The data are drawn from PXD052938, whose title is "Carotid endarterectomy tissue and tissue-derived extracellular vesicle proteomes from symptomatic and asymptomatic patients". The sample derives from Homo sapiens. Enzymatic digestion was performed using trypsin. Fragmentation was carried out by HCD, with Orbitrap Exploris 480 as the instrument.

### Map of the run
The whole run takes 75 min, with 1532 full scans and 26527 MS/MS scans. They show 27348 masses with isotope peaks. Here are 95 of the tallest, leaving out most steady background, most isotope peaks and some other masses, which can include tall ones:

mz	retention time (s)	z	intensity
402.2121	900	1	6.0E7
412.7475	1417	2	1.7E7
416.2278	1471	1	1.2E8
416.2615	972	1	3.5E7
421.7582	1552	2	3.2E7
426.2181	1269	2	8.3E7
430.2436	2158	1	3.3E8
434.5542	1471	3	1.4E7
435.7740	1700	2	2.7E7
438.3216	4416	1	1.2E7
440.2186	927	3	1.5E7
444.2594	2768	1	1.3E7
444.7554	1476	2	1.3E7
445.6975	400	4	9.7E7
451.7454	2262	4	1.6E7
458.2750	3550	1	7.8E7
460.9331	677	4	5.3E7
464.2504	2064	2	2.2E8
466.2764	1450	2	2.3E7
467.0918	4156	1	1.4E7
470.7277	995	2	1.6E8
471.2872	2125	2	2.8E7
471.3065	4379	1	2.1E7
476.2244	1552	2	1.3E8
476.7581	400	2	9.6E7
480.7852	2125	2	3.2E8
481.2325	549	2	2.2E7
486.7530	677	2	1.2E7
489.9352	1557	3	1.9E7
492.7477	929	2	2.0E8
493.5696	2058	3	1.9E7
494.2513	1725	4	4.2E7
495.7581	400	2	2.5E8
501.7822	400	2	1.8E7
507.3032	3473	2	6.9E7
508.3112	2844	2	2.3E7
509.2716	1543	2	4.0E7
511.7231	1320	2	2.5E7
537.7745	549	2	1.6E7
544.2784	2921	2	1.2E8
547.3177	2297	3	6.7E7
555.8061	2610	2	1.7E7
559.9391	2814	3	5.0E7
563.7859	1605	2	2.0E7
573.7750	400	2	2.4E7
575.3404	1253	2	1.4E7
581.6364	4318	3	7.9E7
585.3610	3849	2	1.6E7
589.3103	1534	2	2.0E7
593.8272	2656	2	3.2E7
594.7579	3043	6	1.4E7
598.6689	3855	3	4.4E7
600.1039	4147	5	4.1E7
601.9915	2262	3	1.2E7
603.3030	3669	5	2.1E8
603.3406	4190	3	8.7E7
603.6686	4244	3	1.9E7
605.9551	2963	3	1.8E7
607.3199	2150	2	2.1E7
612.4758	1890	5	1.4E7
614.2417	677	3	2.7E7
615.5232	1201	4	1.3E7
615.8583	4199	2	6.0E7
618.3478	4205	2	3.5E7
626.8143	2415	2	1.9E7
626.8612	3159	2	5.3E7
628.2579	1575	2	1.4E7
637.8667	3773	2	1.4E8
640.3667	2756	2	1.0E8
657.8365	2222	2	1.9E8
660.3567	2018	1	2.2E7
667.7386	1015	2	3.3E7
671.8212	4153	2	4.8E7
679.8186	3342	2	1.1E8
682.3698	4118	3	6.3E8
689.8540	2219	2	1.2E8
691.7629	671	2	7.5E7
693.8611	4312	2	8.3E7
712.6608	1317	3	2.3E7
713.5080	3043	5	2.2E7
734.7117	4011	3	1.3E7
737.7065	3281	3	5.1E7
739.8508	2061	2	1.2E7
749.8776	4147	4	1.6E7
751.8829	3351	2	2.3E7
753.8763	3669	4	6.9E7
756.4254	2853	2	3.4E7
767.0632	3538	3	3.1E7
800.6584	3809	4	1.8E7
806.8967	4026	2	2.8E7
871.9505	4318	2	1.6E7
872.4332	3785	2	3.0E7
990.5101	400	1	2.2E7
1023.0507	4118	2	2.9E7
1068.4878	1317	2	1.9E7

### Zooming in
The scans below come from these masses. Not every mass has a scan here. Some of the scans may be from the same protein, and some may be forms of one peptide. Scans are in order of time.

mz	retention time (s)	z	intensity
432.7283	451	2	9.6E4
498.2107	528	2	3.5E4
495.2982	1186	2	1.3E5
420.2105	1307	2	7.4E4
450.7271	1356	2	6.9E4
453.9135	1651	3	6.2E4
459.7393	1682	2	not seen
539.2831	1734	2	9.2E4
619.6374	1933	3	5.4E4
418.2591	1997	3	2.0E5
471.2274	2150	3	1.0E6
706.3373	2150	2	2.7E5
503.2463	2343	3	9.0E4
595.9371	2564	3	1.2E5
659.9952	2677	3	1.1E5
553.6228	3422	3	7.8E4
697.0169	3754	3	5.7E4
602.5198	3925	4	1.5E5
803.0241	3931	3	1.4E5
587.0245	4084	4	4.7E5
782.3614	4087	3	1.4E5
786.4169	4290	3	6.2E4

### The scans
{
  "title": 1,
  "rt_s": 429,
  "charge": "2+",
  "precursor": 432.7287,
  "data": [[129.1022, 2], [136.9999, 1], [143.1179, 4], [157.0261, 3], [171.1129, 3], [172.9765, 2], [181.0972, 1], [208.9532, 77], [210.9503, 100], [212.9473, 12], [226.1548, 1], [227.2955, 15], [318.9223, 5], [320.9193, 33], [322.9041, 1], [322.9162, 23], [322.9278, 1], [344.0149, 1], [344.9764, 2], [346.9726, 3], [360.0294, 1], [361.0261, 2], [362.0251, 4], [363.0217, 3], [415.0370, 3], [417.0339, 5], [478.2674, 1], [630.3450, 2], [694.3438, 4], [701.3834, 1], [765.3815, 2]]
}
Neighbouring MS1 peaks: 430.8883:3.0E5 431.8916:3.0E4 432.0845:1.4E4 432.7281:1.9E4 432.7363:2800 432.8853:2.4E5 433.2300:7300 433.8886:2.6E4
Peaks accounted for:
129.1022: y1-H2O
143.1179: a2
171.1129: b2
478.2674: y4
630.3450: y6-CH4SO
694.3438: y6
701.3834: y7-CH4SO
765.3815: y7
Possible identities:
1. VASEALM[Oxidation]K [fairly high, 90%]
Source protein: Periostin (POSTN, Q15063)

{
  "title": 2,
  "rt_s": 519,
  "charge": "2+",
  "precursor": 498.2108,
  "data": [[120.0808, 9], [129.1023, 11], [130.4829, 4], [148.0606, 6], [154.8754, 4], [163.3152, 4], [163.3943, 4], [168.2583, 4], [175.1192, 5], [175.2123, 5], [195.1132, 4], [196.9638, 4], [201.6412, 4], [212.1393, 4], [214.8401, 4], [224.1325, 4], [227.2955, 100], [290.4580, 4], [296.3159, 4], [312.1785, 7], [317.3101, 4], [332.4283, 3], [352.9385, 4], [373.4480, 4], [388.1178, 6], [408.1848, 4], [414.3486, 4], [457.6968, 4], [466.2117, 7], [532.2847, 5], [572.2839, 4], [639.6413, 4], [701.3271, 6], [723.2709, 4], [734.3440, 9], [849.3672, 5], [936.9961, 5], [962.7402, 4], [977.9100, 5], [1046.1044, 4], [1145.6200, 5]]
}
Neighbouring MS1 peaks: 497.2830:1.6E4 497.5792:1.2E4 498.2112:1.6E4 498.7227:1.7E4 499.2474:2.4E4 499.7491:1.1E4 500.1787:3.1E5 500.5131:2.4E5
Peaks accounted for:
148.0606: y1
466.2117: prec-CH4SO++
572.2839: b4
701.3271: b5
Possible identities:
1. KWQEEM[Oxidation]E [medium, 65%]
Source protein: Apolipoprotein A-I (APOA1, P02647), if the peptide is right

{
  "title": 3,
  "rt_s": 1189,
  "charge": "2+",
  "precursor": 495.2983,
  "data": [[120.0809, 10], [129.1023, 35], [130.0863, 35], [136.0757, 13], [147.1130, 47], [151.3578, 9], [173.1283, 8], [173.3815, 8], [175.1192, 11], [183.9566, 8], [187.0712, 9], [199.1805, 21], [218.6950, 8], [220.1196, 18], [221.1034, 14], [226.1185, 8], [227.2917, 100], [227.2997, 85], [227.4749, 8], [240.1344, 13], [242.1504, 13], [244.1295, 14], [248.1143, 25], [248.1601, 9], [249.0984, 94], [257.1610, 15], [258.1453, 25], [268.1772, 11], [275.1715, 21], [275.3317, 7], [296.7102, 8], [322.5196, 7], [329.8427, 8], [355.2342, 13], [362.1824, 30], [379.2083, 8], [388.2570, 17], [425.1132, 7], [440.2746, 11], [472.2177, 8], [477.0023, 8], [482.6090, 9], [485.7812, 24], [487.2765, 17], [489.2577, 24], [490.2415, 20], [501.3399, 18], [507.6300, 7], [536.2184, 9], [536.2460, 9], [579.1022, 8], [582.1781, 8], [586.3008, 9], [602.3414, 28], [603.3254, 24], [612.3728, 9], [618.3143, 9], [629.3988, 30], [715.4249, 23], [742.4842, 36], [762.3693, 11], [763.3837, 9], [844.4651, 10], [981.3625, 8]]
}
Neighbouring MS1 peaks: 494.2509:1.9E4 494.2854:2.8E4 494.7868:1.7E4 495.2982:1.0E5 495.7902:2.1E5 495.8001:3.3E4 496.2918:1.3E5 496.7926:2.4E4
Peaks accounted for:
120.0809: imm F
129.1023: y1-H2O
130.0863: y1-NH3
147.1130: y1
257.1610: y2-H2O
258.1453: y2-NH3
275.1715: y2
355.2342: internal-LLQ
388.2570: y3
489.2577: b4
501.3399: y4
602.3414: b5
715.4249: b6
Possible identities:
1. FQGRLLQK [fairly high, 95%]
Source protein: Eukaryotic translation initiation factor 3 subunit B (EIF3B, P55884)

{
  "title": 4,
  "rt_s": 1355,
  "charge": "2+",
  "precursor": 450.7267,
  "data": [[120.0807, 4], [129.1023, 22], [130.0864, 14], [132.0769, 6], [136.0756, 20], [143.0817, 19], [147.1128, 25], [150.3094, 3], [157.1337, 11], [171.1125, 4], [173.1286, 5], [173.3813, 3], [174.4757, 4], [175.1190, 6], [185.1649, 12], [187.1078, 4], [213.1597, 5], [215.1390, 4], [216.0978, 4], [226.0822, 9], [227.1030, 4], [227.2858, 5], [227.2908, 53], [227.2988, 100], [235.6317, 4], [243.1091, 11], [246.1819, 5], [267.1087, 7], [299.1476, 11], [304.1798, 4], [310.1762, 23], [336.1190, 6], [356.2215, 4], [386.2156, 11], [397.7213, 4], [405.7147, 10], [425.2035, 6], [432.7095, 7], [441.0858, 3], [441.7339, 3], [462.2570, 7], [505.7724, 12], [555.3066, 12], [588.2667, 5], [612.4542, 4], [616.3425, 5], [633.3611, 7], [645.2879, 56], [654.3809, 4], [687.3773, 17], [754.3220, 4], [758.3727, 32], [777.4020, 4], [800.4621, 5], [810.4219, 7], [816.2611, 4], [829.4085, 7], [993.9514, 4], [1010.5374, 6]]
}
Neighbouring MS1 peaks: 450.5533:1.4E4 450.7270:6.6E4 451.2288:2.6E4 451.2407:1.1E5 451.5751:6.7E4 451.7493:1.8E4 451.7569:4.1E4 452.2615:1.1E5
Peaks accounted for:
129.1023: y1-H2O
130.0864: y1-NH3
136.0756: imm Y
143.0817: b2
147.1128: y1
310.1762: y2
336.1190: internal-GYD
425.2035: y3
588.2667: y4
645.2879: y5
758.3727: y6
829.4085: y7
Possible identities:
1. AALGYDYK [high, 99%]
Source protein: Hematopoietic lineage cell-specific protein (HCLS1, P14317)

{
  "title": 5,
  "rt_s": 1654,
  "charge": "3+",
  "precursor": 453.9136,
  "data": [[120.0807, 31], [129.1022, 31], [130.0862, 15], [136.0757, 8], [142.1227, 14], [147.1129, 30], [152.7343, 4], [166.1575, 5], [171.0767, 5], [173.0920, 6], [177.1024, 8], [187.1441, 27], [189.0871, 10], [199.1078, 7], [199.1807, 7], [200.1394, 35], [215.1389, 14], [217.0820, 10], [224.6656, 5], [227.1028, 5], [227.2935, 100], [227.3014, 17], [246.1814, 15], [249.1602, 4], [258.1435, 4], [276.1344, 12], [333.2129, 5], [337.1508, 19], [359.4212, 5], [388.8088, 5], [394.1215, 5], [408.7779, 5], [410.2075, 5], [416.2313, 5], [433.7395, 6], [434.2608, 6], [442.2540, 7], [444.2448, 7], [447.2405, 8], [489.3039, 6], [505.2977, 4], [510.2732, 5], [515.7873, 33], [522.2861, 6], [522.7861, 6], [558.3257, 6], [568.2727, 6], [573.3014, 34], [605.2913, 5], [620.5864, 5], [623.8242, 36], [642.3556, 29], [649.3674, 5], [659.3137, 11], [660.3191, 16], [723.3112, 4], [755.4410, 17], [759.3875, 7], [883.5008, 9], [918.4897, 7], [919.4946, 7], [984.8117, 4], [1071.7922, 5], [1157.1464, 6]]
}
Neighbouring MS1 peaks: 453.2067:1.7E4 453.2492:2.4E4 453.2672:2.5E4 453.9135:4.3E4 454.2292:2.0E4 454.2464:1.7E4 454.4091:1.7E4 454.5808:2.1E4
Peaks accounted for:
120.0807: imm F
129.1022: y1-H2O
130.0862: y1-NH3
147.1129: y1
171.0767: internal-ST-H2O
187.1441: a2
189.0871: internal-ST
215.1389: b2
217.0820: internal-TD
246.1814: y2
276.1344: internal-FQ
433.7395: y8-NH3++
434.2608: y4
442.2540: y8++
505.2977: y5
515.7873: y9++
573.3014: y10++
605.2913: b5
623.8242: y11++
642.3556: y6
755.4410: y7
883.5008: y8
Possible identities:
1. ITDFQLHASTVK [high, 99%]
Source protein: Inactive carboxypeptidase-like protein X2 (CPXM2, Q8N436)

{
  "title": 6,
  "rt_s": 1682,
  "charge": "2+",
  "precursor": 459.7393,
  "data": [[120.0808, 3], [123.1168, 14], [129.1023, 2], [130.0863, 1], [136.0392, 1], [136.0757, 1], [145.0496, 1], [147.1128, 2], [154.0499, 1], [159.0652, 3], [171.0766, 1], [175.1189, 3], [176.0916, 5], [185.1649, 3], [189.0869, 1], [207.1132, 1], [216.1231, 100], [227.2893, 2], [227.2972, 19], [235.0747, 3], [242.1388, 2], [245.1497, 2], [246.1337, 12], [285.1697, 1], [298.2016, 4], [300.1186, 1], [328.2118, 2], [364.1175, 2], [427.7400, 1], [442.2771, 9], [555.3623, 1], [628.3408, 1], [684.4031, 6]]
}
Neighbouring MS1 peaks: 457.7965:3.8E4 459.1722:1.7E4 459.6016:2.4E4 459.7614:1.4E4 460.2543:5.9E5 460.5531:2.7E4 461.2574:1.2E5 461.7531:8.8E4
Peaks accounted for:
171.0766: b2-CH4SO
175.1189: y1
235.0747: b2
300.1186: b3-CH4SO
364.1175: b3
427.7400: prec-CH4SO++
442.2771: y4
555.3623: y5
684.4031: y6
Possible identities:
1. SM[Oxidation]EIPGLR [fairly high, 90%]
Source protein: Tenascin (TNC, P24821)

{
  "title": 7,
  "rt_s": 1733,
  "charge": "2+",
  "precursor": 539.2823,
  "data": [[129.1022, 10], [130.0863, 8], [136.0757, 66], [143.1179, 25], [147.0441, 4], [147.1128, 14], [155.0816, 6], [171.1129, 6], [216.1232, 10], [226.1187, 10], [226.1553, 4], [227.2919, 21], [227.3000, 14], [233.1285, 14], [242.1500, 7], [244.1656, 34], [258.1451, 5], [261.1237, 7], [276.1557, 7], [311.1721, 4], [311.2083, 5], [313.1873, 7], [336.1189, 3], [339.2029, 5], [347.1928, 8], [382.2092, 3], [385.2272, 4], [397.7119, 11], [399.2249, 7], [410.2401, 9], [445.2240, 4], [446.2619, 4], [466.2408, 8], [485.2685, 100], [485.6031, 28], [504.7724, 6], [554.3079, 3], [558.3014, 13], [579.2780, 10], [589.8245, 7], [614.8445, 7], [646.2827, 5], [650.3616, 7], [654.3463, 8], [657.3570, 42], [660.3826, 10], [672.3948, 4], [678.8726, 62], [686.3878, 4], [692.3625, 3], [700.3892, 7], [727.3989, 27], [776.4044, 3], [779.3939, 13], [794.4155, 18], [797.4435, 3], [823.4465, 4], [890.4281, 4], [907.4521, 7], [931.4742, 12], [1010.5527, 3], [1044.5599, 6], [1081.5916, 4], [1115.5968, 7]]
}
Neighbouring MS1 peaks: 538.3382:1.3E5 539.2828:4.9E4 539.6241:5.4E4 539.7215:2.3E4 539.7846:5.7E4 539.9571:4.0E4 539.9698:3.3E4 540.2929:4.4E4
Peaks accounted for:
129.1022: y1-H2O
130.0863: y1-NH3
136.0757: imm Y
143.1179: a2
147.1128: y1
171.1129: b2
226.1553: y2-H2O
244.1656: y2
336.1189: internal-YGD
445.2240: y8-H2O++
579.2780: y5
692.3625: y6
779.3939: y7
890.4281: y8-NH3
907.4521: y8
Possible identities:
1. GIQSLYGDPK [high, 99%]
Source protein: Macrophage metalloelastase (MMP12, P39900)

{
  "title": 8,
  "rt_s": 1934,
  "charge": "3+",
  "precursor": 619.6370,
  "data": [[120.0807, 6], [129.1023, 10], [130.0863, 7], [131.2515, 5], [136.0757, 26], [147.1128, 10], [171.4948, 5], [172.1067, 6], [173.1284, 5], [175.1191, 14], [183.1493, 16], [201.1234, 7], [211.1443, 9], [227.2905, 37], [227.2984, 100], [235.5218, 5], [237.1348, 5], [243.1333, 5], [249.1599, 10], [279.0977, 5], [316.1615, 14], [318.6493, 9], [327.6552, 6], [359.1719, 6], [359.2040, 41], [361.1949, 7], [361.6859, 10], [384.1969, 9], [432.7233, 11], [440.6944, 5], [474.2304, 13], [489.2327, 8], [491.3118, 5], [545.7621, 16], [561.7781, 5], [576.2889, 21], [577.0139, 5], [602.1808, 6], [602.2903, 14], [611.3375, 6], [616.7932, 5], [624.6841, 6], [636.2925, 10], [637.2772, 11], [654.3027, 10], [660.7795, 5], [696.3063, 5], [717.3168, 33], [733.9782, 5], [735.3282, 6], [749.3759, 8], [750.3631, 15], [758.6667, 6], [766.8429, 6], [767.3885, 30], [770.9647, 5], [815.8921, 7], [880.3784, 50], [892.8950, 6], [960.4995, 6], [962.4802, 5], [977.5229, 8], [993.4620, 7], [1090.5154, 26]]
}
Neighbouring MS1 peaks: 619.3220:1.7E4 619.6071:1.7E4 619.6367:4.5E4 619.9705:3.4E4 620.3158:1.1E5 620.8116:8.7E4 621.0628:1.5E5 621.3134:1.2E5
Peaks accounted for:
136.0757: imm Y
175.1191: y1
183.1493: internal-LP-CO
211.1443: internal-LP
279.0977: internal-YD
318.6493: b5-H2O++
327.6552: b5++
359.2040: y3
384.1969: b6++
432.7233: b7++
440.6944: y7++
474.2304: y4
489.2327: internal-PIYD
545.7621: y9++
602.2903: y5
636.2925: b5-H2O
637.2772: b5-NH3
654.3027: b5
717.3168: y6
749.3759: b6-H2O
750.3631: b6-NH3
767.3885: b6
880.3784: y7
960.4995: b8-NH3
977.5229: b8
993.4620: y8
1090.5154: y9
Possible identities:
1. QLM[Oxidation]HQLPIYDQDPSR [high, 99%]
Source protein: LIM and cysteine-rich domains protein 1 (LMCD1, Q9NZU5)

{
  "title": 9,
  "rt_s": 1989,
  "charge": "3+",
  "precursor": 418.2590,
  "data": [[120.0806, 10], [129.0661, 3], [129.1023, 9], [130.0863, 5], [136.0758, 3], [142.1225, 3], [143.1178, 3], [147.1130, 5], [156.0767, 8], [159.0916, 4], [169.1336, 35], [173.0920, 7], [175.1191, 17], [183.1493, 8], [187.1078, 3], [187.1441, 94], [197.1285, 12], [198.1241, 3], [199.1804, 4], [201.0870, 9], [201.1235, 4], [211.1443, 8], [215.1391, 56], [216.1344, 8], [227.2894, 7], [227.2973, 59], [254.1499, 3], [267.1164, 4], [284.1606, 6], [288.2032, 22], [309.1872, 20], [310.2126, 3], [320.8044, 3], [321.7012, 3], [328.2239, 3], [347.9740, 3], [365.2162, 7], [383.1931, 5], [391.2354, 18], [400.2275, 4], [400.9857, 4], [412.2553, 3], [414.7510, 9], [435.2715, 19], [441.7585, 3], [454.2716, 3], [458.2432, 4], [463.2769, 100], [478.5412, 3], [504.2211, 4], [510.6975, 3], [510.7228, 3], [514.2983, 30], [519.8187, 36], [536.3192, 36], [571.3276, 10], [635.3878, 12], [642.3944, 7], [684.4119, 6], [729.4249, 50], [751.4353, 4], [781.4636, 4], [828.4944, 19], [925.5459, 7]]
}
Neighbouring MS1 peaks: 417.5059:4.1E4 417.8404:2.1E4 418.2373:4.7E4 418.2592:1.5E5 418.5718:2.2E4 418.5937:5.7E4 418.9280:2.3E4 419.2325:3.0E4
Peaks accounted for:
175.1191: y1
183.1493: internal-LP-CO
187.1078: internal-VS
187.1441: a2
197.1285: b2-H2O
198.1241: internal-SK-H2O
211.1443: internal-LP
215.1391: b2
216.1344: internal-SK
284.1606: internal-PVS
288.2032: y2
309.1872: y8+++
310.2126: b3-H2O
321.7012: y5++
328.2239: b3
365.2162: y6++
412.2553: prec-H2O+++
414.7510: y7++
454.2716: y8-H2O++
463.2769: y8++
514.2983: y4
519.8187: y9++
642.3944: y5
729.4249: y6
828.4944: y7
925.5459: y8
Possible identities:
1. TLLPVSKPEIR [high, 99%]
Source protein: Complement C5 (C5, P01031)

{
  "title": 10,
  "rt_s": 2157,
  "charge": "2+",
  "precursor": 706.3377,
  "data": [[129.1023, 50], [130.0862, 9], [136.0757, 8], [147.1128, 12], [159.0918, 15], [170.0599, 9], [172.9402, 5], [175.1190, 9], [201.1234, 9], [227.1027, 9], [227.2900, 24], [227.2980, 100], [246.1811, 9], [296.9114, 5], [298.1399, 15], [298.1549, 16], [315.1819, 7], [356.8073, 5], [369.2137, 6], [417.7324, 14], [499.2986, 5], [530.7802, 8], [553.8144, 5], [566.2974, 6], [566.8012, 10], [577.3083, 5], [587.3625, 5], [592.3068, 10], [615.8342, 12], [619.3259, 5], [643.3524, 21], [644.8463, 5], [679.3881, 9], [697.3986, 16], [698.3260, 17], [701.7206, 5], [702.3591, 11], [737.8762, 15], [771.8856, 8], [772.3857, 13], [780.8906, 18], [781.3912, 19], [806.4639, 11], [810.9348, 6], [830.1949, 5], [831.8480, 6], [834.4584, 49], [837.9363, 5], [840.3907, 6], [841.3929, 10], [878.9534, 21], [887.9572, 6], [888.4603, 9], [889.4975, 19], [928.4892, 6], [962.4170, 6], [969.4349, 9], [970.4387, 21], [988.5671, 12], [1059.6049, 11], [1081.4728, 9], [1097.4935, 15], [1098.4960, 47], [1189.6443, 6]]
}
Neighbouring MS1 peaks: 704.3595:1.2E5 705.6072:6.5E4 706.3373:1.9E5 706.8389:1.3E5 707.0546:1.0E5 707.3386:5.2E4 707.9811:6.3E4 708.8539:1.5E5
Peaks accounted for:
136.0757: imm Y
159.0918: imm W
175.1190: y1
298.1549: b2-NH3
315.1819: b2
840.3907: y6
969.4349: y7
1097.4935: y8
Possible identities:
1. KWQEEMELYR [fairly high, 90%]
Source protein: Apolipoprotein A-I (APOA1, P02647)
Further peaks fit a co-eluting peptide: GRVSVPTHPEAVGDASLTVVK, charge 3, m/z 707.06; its peaks: y1 147.1128, y2 246.1811, b5 499.2986, b7 697.3986, b8 834.4584, y9 889.4975, y10 988.5671, y11 1059.6049

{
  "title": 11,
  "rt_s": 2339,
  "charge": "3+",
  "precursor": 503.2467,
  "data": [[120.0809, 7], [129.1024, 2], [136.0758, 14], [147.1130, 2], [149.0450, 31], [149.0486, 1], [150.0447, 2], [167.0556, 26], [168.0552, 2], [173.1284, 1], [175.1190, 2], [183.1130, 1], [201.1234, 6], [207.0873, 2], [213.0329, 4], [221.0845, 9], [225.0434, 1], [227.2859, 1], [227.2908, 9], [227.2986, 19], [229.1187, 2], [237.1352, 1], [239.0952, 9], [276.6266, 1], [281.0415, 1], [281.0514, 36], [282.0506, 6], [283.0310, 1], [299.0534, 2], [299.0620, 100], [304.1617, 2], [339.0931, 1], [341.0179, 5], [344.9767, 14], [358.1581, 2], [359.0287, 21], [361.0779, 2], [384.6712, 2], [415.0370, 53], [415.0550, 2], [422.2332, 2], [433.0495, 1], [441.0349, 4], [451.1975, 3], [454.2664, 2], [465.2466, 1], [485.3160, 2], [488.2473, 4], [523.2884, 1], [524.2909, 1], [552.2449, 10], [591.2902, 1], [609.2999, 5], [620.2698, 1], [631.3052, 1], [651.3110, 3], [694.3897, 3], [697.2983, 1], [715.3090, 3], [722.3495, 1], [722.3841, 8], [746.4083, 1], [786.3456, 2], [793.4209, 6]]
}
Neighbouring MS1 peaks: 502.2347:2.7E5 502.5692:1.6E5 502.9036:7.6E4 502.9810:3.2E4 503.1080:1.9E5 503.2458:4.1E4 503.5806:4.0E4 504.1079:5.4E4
Peaks accounted for:
136.0758: imm Y
175.1190: y1
201.1234: a2
229.1187: b2
276.6266: y4++
304.1617: y2
358.1581: y5++
384.6712: y6-H2O++
451.1975: y3
465.2466: b4
488.2473: y4-CH4SO
552.2449: y4
591.2902: b6-H2O
609.2999: b6
631.3052: y11-H2O++
651.3110: y5-CH4SO
694.3897: a7
697.2983: y5-H2O
715.3090: y5
722.3495: y6-CH4SO
722.3841: b7
786.3456: y6
793.4209: b8
Possible identities:
1. DIVHSGLAYTM[Oxidation]ER [high, 99%]
Source protein: Glutamate dehydrogenase 1, mitochondrial (GLUD1, P00367)

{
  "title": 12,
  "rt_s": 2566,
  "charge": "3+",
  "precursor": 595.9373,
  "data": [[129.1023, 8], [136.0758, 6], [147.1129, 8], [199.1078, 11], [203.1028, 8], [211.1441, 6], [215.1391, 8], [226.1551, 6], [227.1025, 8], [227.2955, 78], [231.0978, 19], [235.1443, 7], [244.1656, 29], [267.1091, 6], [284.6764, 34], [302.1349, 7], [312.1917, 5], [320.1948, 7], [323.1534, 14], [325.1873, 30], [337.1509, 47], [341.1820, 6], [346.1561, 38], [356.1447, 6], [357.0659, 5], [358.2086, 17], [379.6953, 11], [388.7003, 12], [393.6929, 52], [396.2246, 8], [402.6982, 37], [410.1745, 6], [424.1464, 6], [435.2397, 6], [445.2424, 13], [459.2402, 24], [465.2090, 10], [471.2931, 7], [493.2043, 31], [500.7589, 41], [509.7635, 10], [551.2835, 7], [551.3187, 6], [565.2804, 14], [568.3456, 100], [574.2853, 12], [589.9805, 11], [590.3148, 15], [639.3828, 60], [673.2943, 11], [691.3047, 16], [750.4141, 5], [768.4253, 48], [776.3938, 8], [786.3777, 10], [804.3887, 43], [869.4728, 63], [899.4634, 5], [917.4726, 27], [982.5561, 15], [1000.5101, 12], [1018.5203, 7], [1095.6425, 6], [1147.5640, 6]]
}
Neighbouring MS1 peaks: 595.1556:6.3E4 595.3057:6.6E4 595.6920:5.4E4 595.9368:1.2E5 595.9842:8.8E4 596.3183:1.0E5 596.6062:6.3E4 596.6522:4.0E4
Peaks accounted for: none made
Possible identities: unidentified

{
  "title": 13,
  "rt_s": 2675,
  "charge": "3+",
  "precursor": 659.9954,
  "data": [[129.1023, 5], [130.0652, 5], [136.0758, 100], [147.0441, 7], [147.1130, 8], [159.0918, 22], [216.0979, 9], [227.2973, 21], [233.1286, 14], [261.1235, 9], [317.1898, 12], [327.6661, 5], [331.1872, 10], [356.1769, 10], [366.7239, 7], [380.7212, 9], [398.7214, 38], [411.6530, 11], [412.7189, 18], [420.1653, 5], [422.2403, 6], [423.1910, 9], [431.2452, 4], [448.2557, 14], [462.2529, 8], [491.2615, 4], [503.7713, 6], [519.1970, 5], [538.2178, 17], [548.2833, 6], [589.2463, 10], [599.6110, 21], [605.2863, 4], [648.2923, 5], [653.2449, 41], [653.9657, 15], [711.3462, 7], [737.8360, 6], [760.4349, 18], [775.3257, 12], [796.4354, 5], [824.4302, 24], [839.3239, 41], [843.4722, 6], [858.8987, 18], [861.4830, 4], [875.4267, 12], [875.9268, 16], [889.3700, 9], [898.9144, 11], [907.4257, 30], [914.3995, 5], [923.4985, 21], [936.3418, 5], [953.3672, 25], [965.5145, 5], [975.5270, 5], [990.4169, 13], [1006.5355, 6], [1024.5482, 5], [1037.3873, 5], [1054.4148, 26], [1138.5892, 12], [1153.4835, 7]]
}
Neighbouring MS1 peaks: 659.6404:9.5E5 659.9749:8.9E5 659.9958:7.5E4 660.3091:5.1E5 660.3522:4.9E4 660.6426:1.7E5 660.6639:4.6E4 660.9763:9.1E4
Peaks accounted for: none made
Possible identities: no confident match

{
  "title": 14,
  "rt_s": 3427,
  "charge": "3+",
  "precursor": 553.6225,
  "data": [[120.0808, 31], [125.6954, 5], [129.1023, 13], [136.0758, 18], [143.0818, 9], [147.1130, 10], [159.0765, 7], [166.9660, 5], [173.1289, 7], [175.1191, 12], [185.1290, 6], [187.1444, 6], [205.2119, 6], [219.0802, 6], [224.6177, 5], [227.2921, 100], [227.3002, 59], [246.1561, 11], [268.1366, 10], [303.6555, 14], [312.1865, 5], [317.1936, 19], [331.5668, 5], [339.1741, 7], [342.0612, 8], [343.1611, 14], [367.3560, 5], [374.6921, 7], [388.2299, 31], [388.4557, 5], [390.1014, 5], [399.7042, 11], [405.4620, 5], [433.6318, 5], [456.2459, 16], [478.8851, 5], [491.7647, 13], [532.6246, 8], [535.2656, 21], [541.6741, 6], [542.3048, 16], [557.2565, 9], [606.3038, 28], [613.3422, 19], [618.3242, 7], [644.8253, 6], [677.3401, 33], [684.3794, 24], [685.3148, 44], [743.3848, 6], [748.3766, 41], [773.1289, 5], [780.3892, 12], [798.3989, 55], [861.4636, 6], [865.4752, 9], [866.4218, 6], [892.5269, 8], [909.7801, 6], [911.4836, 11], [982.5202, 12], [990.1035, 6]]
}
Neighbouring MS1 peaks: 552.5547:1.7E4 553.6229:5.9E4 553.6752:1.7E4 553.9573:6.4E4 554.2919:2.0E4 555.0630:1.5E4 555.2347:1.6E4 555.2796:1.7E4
Peaks accounted for:
143.0818: internal-AA
175.1191: y1
185.1290: internal-LA
219.0802: internal-AM[Oxidation]
246.1561: y2
268.1366: y5++
303.6555: y6++
317.1936: y3
339.1741: y7++
374.6921: y8++
388.2299: y4
535.2656: y5
542.3048: y6-CH4SO
557.2565: b5
606.3038: y6
613.3422: y7-CH4SO
677.3401: y7
684.3794: y8-CH4SO
685.3148: b6
748.3766: y8
780.3892: b7-H2O
798.3989: b7
861.4636: y9
911.4836: b8
982.5202: b9
Possible identities:
1. TPTQEQLLAAAM[Oxidation]AAAR [high, 98%]
Source protein: Adipocyte enhancer-binding protein 1 (AEBP1, Q8IUX7)

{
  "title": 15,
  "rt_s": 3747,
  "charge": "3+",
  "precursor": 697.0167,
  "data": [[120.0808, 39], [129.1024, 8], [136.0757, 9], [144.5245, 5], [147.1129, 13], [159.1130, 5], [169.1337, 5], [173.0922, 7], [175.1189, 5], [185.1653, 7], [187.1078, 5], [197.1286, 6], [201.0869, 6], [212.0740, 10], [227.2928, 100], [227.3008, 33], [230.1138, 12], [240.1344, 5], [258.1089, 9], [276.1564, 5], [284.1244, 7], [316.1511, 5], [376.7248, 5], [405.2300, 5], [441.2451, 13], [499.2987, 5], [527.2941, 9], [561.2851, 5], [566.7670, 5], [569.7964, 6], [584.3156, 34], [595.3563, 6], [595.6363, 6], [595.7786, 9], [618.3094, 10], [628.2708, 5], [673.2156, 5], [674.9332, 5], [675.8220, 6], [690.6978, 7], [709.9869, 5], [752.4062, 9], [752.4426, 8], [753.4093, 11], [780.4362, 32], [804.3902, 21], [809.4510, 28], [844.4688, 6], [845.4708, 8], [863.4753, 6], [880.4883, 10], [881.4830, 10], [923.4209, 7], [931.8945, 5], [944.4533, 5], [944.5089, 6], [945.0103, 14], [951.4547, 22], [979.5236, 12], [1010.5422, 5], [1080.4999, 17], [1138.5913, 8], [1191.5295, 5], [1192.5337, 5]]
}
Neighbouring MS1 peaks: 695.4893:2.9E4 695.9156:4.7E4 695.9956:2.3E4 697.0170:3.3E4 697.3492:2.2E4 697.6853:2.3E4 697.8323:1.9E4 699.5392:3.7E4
Peaks accounted for:
120.0808: imm F
129.1024: y1-H2O
147.1129: y1
276.1564: y2
441.2451: b8++
499.2987: a4
527.2941: b4
561.2851: b10-NH3++
569.7964: b10++
584.3156: b5
595.7786: y9-H2O++
618.3094: y5
752.4426: a7
780.4362: b7
804.3902: y6
863.4753: b8-H2O
881.4830: b8
951.4547: y7
1080.4999: y8
1138.5913: b10
1191.5295: y9-NH3
1192.5337: y9-NH3 M+1
Possible identities:
1. REQLGPVTQEFWDNLEK [high, 99%]
Source protein: Apolipoprotein A-I (APOA1, P02647)

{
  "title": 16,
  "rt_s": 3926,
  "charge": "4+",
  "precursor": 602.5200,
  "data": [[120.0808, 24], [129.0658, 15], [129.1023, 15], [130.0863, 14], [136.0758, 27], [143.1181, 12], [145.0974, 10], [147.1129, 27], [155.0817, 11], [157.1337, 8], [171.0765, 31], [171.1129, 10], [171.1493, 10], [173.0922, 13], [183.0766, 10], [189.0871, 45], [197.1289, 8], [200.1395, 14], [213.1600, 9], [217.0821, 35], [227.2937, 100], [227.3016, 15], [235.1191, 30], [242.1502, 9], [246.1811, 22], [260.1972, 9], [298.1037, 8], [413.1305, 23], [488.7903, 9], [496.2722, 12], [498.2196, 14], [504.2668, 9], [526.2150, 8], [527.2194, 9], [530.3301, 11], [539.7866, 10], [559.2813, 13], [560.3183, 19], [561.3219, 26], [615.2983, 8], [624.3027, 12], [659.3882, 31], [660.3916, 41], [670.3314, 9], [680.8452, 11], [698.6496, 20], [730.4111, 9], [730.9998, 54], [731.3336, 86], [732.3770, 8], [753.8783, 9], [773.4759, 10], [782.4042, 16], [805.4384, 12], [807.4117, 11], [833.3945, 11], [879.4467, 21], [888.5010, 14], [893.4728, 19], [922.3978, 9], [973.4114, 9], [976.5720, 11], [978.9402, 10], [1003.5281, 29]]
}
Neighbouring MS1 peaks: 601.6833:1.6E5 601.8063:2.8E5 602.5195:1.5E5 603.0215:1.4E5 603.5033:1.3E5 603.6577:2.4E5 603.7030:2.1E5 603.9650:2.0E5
Peaks accounted for:
120.0808: imm F
129.1023: y1-H2O
130.0863: y1-NH3
147.1129: y1
189.0871: a2
217.0821: b2
246.1811: y2
504.2668: y4
559.2813: y9++
698.6496: y16+++
730.9998: y17+++
731.3336: y17+++ M+1
732.3770: y6
753.8783: y12++
879.4467: y7
922.3978: y14++
978.9402: y15++
Possible identities:
1. TDPHLC[Cysteinyl]DFLETHFLDEEVK [fairly high, 85%]
Source protein: Ferritin light chain (FTL, P02792)

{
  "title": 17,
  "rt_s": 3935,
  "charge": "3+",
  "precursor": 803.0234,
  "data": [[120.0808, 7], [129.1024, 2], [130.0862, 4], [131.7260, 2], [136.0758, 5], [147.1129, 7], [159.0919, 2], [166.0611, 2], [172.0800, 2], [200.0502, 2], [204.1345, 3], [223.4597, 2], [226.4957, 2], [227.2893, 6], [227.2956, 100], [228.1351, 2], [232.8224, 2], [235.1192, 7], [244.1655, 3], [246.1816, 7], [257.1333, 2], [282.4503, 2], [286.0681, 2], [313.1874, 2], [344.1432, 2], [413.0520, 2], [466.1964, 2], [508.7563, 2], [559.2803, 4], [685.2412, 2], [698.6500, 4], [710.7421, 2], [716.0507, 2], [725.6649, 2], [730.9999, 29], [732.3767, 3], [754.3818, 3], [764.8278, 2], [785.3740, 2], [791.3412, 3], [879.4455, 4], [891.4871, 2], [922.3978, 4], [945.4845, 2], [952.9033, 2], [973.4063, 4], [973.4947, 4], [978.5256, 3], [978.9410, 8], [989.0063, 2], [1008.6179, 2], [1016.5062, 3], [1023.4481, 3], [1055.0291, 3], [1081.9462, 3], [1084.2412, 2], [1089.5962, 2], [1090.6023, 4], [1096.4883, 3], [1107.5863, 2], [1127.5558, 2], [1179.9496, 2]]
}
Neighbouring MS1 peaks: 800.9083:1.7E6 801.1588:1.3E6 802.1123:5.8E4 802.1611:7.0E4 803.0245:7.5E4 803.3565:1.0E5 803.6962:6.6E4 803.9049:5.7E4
Peaks accounted for:
120.0808: imm F
129.1024: y1-H2O
130.0862: y1-NH3
147.1129: y1
246.1816: y2
508.7563: y8++
559.2803: y9++
698.6500: y16+++
730.9999: y17+++
732.3767: y6
879.4455: y7
922.3978: y14++
978.9410: y15++
1016.5062: y8
Possible identities:
1. TDPHLC[Cysteinyl]DFLETHFLDEEVK [very low, 35%]
Source protein: Ferritin light chain (FTL, P02792), if the peptide is right

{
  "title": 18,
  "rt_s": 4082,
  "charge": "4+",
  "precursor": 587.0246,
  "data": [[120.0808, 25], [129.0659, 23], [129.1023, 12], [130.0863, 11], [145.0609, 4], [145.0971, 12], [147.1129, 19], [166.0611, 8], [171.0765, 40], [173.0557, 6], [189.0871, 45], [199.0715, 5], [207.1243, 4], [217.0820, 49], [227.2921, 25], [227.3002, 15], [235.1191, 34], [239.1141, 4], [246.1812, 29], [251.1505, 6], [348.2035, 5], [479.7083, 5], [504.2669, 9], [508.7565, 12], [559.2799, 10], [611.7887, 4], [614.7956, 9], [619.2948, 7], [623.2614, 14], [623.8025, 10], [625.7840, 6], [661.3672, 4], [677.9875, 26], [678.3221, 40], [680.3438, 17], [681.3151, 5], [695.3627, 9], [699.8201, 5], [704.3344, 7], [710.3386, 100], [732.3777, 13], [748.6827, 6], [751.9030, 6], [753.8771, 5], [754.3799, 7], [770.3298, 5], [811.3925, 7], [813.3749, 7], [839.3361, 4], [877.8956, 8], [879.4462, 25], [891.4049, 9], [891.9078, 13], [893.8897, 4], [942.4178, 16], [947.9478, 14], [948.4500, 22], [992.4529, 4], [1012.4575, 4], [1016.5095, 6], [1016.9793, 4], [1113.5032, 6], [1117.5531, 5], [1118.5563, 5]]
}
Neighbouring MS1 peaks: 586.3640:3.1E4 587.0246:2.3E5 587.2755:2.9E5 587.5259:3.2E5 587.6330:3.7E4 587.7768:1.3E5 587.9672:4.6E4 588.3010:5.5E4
Against scan 16, this peptide measures about 61.98 Da lighter. The peaks in common include scan 16's b2, y1, y2, y4, y6, y7, y9++ and y12++. Moved by the same mass, divided by the ion's charge: scan 16's y14++ to 891.4049, y15++ to 947.9478, y16+++ to 677.9875, y17+++ to 710.3386.
Peaks accounted for:
120.0808: imm F
129.1023: y1-H2O
130.0863: y1-NH3
147.1129: y1
189.0871: a2
199.0715: b2-H2O
207.1243: internal-PH-CO
217.0820: b2
235.1191: internal-PH
239.1141: internal-TH
246.1812: y2
251.1505: internal-HL
348.2035: internal-PHL
504.2669: y4
508.7565: y8++
559.2799: y9++
614.7956: y10-H2O++
619.2948: y5
623.2614: internal-PHLC[Carbamidomethyl]D
623.8025: y10++
677.9875: y16+++
678.3221: y16+++ M+1
680.3438: y11++
710.3386: y17+++
732.3777: y6
748.6827: y18+++
753.8771: y12++
754.3799: y12++ M+1
770.3298: internal-PHLC[Carbamidomethyl]DF
811.3925: y13++
839.3361: b7
879.4462: y7
891.4049: y14++
891.9078: y14++ M+1
947.9478: y15++
948.4500: y15++ M+1
1016.5095: y8
1113.5032: y18-H2O++
1117.5531: y9
1118.5563: y9 M+1
Possible identities:
1. TDPHLC[Carbamidomethyl]DFLETHFLDEEVK [high, 99%]
Source protein: Ferritin light chain (FTL, P02792)

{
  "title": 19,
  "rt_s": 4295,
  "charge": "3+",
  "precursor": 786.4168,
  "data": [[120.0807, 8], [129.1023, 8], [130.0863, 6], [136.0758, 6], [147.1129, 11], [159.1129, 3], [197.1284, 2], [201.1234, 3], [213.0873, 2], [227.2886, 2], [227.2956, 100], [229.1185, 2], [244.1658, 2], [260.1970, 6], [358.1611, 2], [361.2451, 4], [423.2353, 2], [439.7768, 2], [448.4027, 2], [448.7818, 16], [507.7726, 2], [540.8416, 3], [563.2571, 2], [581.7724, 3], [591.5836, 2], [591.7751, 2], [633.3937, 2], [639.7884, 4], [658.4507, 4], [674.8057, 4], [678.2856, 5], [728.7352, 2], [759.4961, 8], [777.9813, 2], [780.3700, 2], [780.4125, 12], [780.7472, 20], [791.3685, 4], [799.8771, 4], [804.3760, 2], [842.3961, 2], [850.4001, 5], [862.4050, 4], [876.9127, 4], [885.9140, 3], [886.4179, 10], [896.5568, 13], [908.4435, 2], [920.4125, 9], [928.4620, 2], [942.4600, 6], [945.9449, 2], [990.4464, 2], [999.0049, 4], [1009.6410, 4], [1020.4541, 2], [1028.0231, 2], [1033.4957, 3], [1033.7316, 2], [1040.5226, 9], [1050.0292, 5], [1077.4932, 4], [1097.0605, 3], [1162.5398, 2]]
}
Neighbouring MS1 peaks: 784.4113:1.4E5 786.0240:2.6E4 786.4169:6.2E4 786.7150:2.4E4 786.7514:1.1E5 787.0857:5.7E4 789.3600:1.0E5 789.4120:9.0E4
Peaks accounted for:
129.1023: y1-H2O
130.0863: y1-NH3
136.0758: imm Y
147.1129: y1
201.1234: internal-DL-CO
229.1185: internal-DL
260.1970: y2
358.1611: internal-EDL
361.2451: y3
423.2353: internal-AIHT
439.7768: y8-H2O++
448.7818: y8++
540.8416: y10++
563.2571: b4
581.7724: b9++
658.4507: y6
674.8057: b11++
678.2856: b5
759.4961: y7
780.4125: prec-H2O+++
780.7472: prec-NH3+++
791.3685: b6
799.8771: b13++
850.4001: b14++
876.9127: b15-H2O++
885.9140: b15++
896.5568: y8
920.4125: b7
942.4600: b16++
999.0049: b17++
1009.6410: y9
1033.4957: b8
1040.5226: b18-H2O++
1097.0605: b19-H2O++
1162.5398: b9
Possible identities:
1. RYNEDLELEDAIHTAILTLK [high, 99%]
Source protein: Proteasome subunit alpha type-2 (PSMA2, P25787)

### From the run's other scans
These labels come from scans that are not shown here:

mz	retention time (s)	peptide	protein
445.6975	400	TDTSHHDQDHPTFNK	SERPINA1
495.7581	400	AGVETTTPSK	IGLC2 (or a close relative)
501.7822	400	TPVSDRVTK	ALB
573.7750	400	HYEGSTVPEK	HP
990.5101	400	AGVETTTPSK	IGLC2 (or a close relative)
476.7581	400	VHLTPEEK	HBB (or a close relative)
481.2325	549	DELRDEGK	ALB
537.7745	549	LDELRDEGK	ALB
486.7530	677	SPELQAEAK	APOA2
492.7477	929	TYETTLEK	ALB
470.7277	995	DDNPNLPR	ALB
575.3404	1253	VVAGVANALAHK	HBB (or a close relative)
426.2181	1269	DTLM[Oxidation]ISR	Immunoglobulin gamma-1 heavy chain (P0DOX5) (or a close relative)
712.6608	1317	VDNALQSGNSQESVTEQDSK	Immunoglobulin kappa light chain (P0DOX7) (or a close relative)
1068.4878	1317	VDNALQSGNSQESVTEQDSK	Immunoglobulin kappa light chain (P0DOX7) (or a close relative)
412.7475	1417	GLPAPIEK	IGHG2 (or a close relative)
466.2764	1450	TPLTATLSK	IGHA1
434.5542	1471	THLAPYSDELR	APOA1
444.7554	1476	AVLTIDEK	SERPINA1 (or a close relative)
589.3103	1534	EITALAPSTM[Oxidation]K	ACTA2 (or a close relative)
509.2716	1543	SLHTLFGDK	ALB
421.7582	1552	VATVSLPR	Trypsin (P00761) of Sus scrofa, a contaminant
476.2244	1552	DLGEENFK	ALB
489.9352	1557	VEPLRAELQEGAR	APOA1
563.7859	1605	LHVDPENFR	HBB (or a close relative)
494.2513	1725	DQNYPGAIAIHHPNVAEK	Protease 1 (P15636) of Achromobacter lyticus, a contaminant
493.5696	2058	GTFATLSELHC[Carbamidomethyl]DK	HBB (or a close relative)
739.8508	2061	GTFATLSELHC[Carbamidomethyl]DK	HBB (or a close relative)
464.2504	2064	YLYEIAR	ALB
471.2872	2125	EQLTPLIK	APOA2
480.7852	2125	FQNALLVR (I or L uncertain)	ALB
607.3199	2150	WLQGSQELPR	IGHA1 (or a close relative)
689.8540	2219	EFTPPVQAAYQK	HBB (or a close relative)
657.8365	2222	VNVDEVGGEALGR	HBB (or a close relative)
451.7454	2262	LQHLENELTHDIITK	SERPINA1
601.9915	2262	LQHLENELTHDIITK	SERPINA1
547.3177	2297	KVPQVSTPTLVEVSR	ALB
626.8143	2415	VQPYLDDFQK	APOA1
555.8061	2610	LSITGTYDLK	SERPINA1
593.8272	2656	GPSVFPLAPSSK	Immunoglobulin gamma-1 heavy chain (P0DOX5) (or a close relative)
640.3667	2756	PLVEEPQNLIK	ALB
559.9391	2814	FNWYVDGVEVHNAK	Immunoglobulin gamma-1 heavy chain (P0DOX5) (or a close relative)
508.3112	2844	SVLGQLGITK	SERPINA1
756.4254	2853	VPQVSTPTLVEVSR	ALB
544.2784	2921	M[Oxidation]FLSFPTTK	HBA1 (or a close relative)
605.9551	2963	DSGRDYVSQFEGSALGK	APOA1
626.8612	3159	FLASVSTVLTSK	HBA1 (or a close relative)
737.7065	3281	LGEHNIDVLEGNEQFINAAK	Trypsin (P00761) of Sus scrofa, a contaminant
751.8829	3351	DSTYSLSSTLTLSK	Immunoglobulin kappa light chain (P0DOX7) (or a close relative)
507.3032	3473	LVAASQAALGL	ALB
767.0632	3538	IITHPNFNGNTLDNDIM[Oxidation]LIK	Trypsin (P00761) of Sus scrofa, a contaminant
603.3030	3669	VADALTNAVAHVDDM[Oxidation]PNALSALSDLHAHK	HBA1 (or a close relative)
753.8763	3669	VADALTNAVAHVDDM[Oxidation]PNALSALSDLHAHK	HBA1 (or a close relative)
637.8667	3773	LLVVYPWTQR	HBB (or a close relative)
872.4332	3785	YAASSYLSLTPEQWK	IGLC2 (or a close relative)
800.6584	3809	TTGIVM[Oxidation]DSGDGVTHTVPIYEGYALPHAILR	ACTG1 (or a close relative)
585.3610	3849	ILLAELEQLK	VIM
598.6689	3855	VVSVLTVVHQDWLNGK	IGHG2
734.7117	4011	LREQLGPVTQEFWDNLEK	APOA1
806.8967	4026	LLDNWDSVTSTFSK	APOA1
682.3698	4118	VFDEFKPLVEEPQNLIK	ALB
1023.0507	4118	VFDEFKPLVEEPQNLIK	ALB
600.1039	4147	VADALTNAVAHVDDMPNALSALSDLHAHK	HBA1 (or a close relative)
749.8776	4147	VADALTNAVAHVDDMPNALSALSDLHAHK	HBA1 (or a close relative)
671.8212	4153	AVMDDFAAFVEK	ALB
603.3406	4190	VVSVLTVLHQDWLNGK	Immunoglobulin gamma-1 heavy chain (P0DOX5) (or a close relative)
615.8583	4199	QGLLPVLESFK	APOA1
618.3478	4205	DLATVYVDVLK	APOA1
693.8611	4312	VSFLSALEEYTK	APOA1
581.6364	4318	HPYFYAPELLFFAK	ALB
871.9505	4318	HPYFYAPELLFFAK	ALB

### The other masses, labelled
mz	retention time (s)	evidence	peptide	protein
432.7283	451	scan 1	VASEALM[Oxidation]K	POSTN
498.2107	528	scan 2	KWQEEM[Oxidation]E (uncertain)	APOA1, if the peptide is right
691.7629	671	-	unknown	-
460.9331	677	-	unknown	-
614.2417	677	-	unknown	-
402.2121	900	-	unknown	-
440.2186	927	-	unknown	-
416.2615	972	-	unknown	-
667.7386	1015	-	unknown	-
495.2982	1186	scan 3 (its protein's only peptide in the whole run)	FQGRLLQK	EIF3B (rests on one peptide)
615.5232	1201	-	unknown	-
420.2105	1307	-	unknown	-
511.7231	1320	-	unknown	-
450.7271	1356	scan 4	AALGYDYK	HCLS1
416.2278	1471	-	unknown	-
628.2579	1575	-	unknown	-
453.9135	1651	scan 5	ITDFQLHASTVK	CPXM2
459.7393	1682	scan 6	SM[Oxidation]EIPGLR	TNC
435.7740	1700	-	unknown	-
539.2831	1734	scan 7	GIQSLYGDPK	MMP12
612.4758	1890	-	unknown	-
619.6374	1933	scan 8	QLM[Oxidation]HQLPIYDQDPSR	LMCD1
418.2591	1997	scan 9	TLLPVSKPEIR	C5
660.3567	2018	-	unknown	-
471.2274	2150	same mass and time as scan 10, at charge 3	KWQEEMELYR	APOA1
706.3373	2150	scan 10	KWQEEMELYR	APOA1
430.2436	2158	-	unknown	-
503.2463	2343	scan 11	DIVHSGLAYTM[Oxidation]ER	GLUD1
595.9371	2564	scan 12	unknown	-
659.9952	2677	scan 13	unknown	-
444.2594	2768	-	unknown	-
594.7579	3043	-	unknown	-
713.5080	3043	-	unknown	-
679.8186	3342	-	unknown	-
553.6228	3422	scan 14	TPTQEQLLAAAM[Oxidation]AAAR	AEBP1
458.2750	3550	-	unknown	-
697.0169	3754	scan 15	REQLGPVTQEFWDNLEK	APOA1
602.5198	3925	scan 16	TDPHLC[Cysteinyl]DFLETHFLDEEVK	FTL
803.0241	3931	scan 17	TDPHLC[Cysteinyl]DFLETHFLDEEVK (only a guess)	FTL, if the peptide is right
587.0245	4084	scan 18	TDPHLC[Carbamidomethyl]DFLETHFLDEEVK	FTL
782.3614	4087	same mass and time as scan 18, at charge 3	TDPHLC[Carbamidomethyl]DFLETHFLDEEVK	FTL
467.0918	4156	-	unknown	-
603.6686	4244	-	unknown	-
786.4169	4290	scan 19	RYNEDLELEDAIHTAILTLK	PSMA2
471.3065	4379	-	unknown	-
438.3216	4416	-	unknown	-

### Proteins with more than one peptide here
- Scans 10 and 15: 2 peptides of Apolipoprotein A-I (APOA1, P02647). These scans cover residues 85-101 and 131-140 of its 267 residues. Scan 2 may belong here too.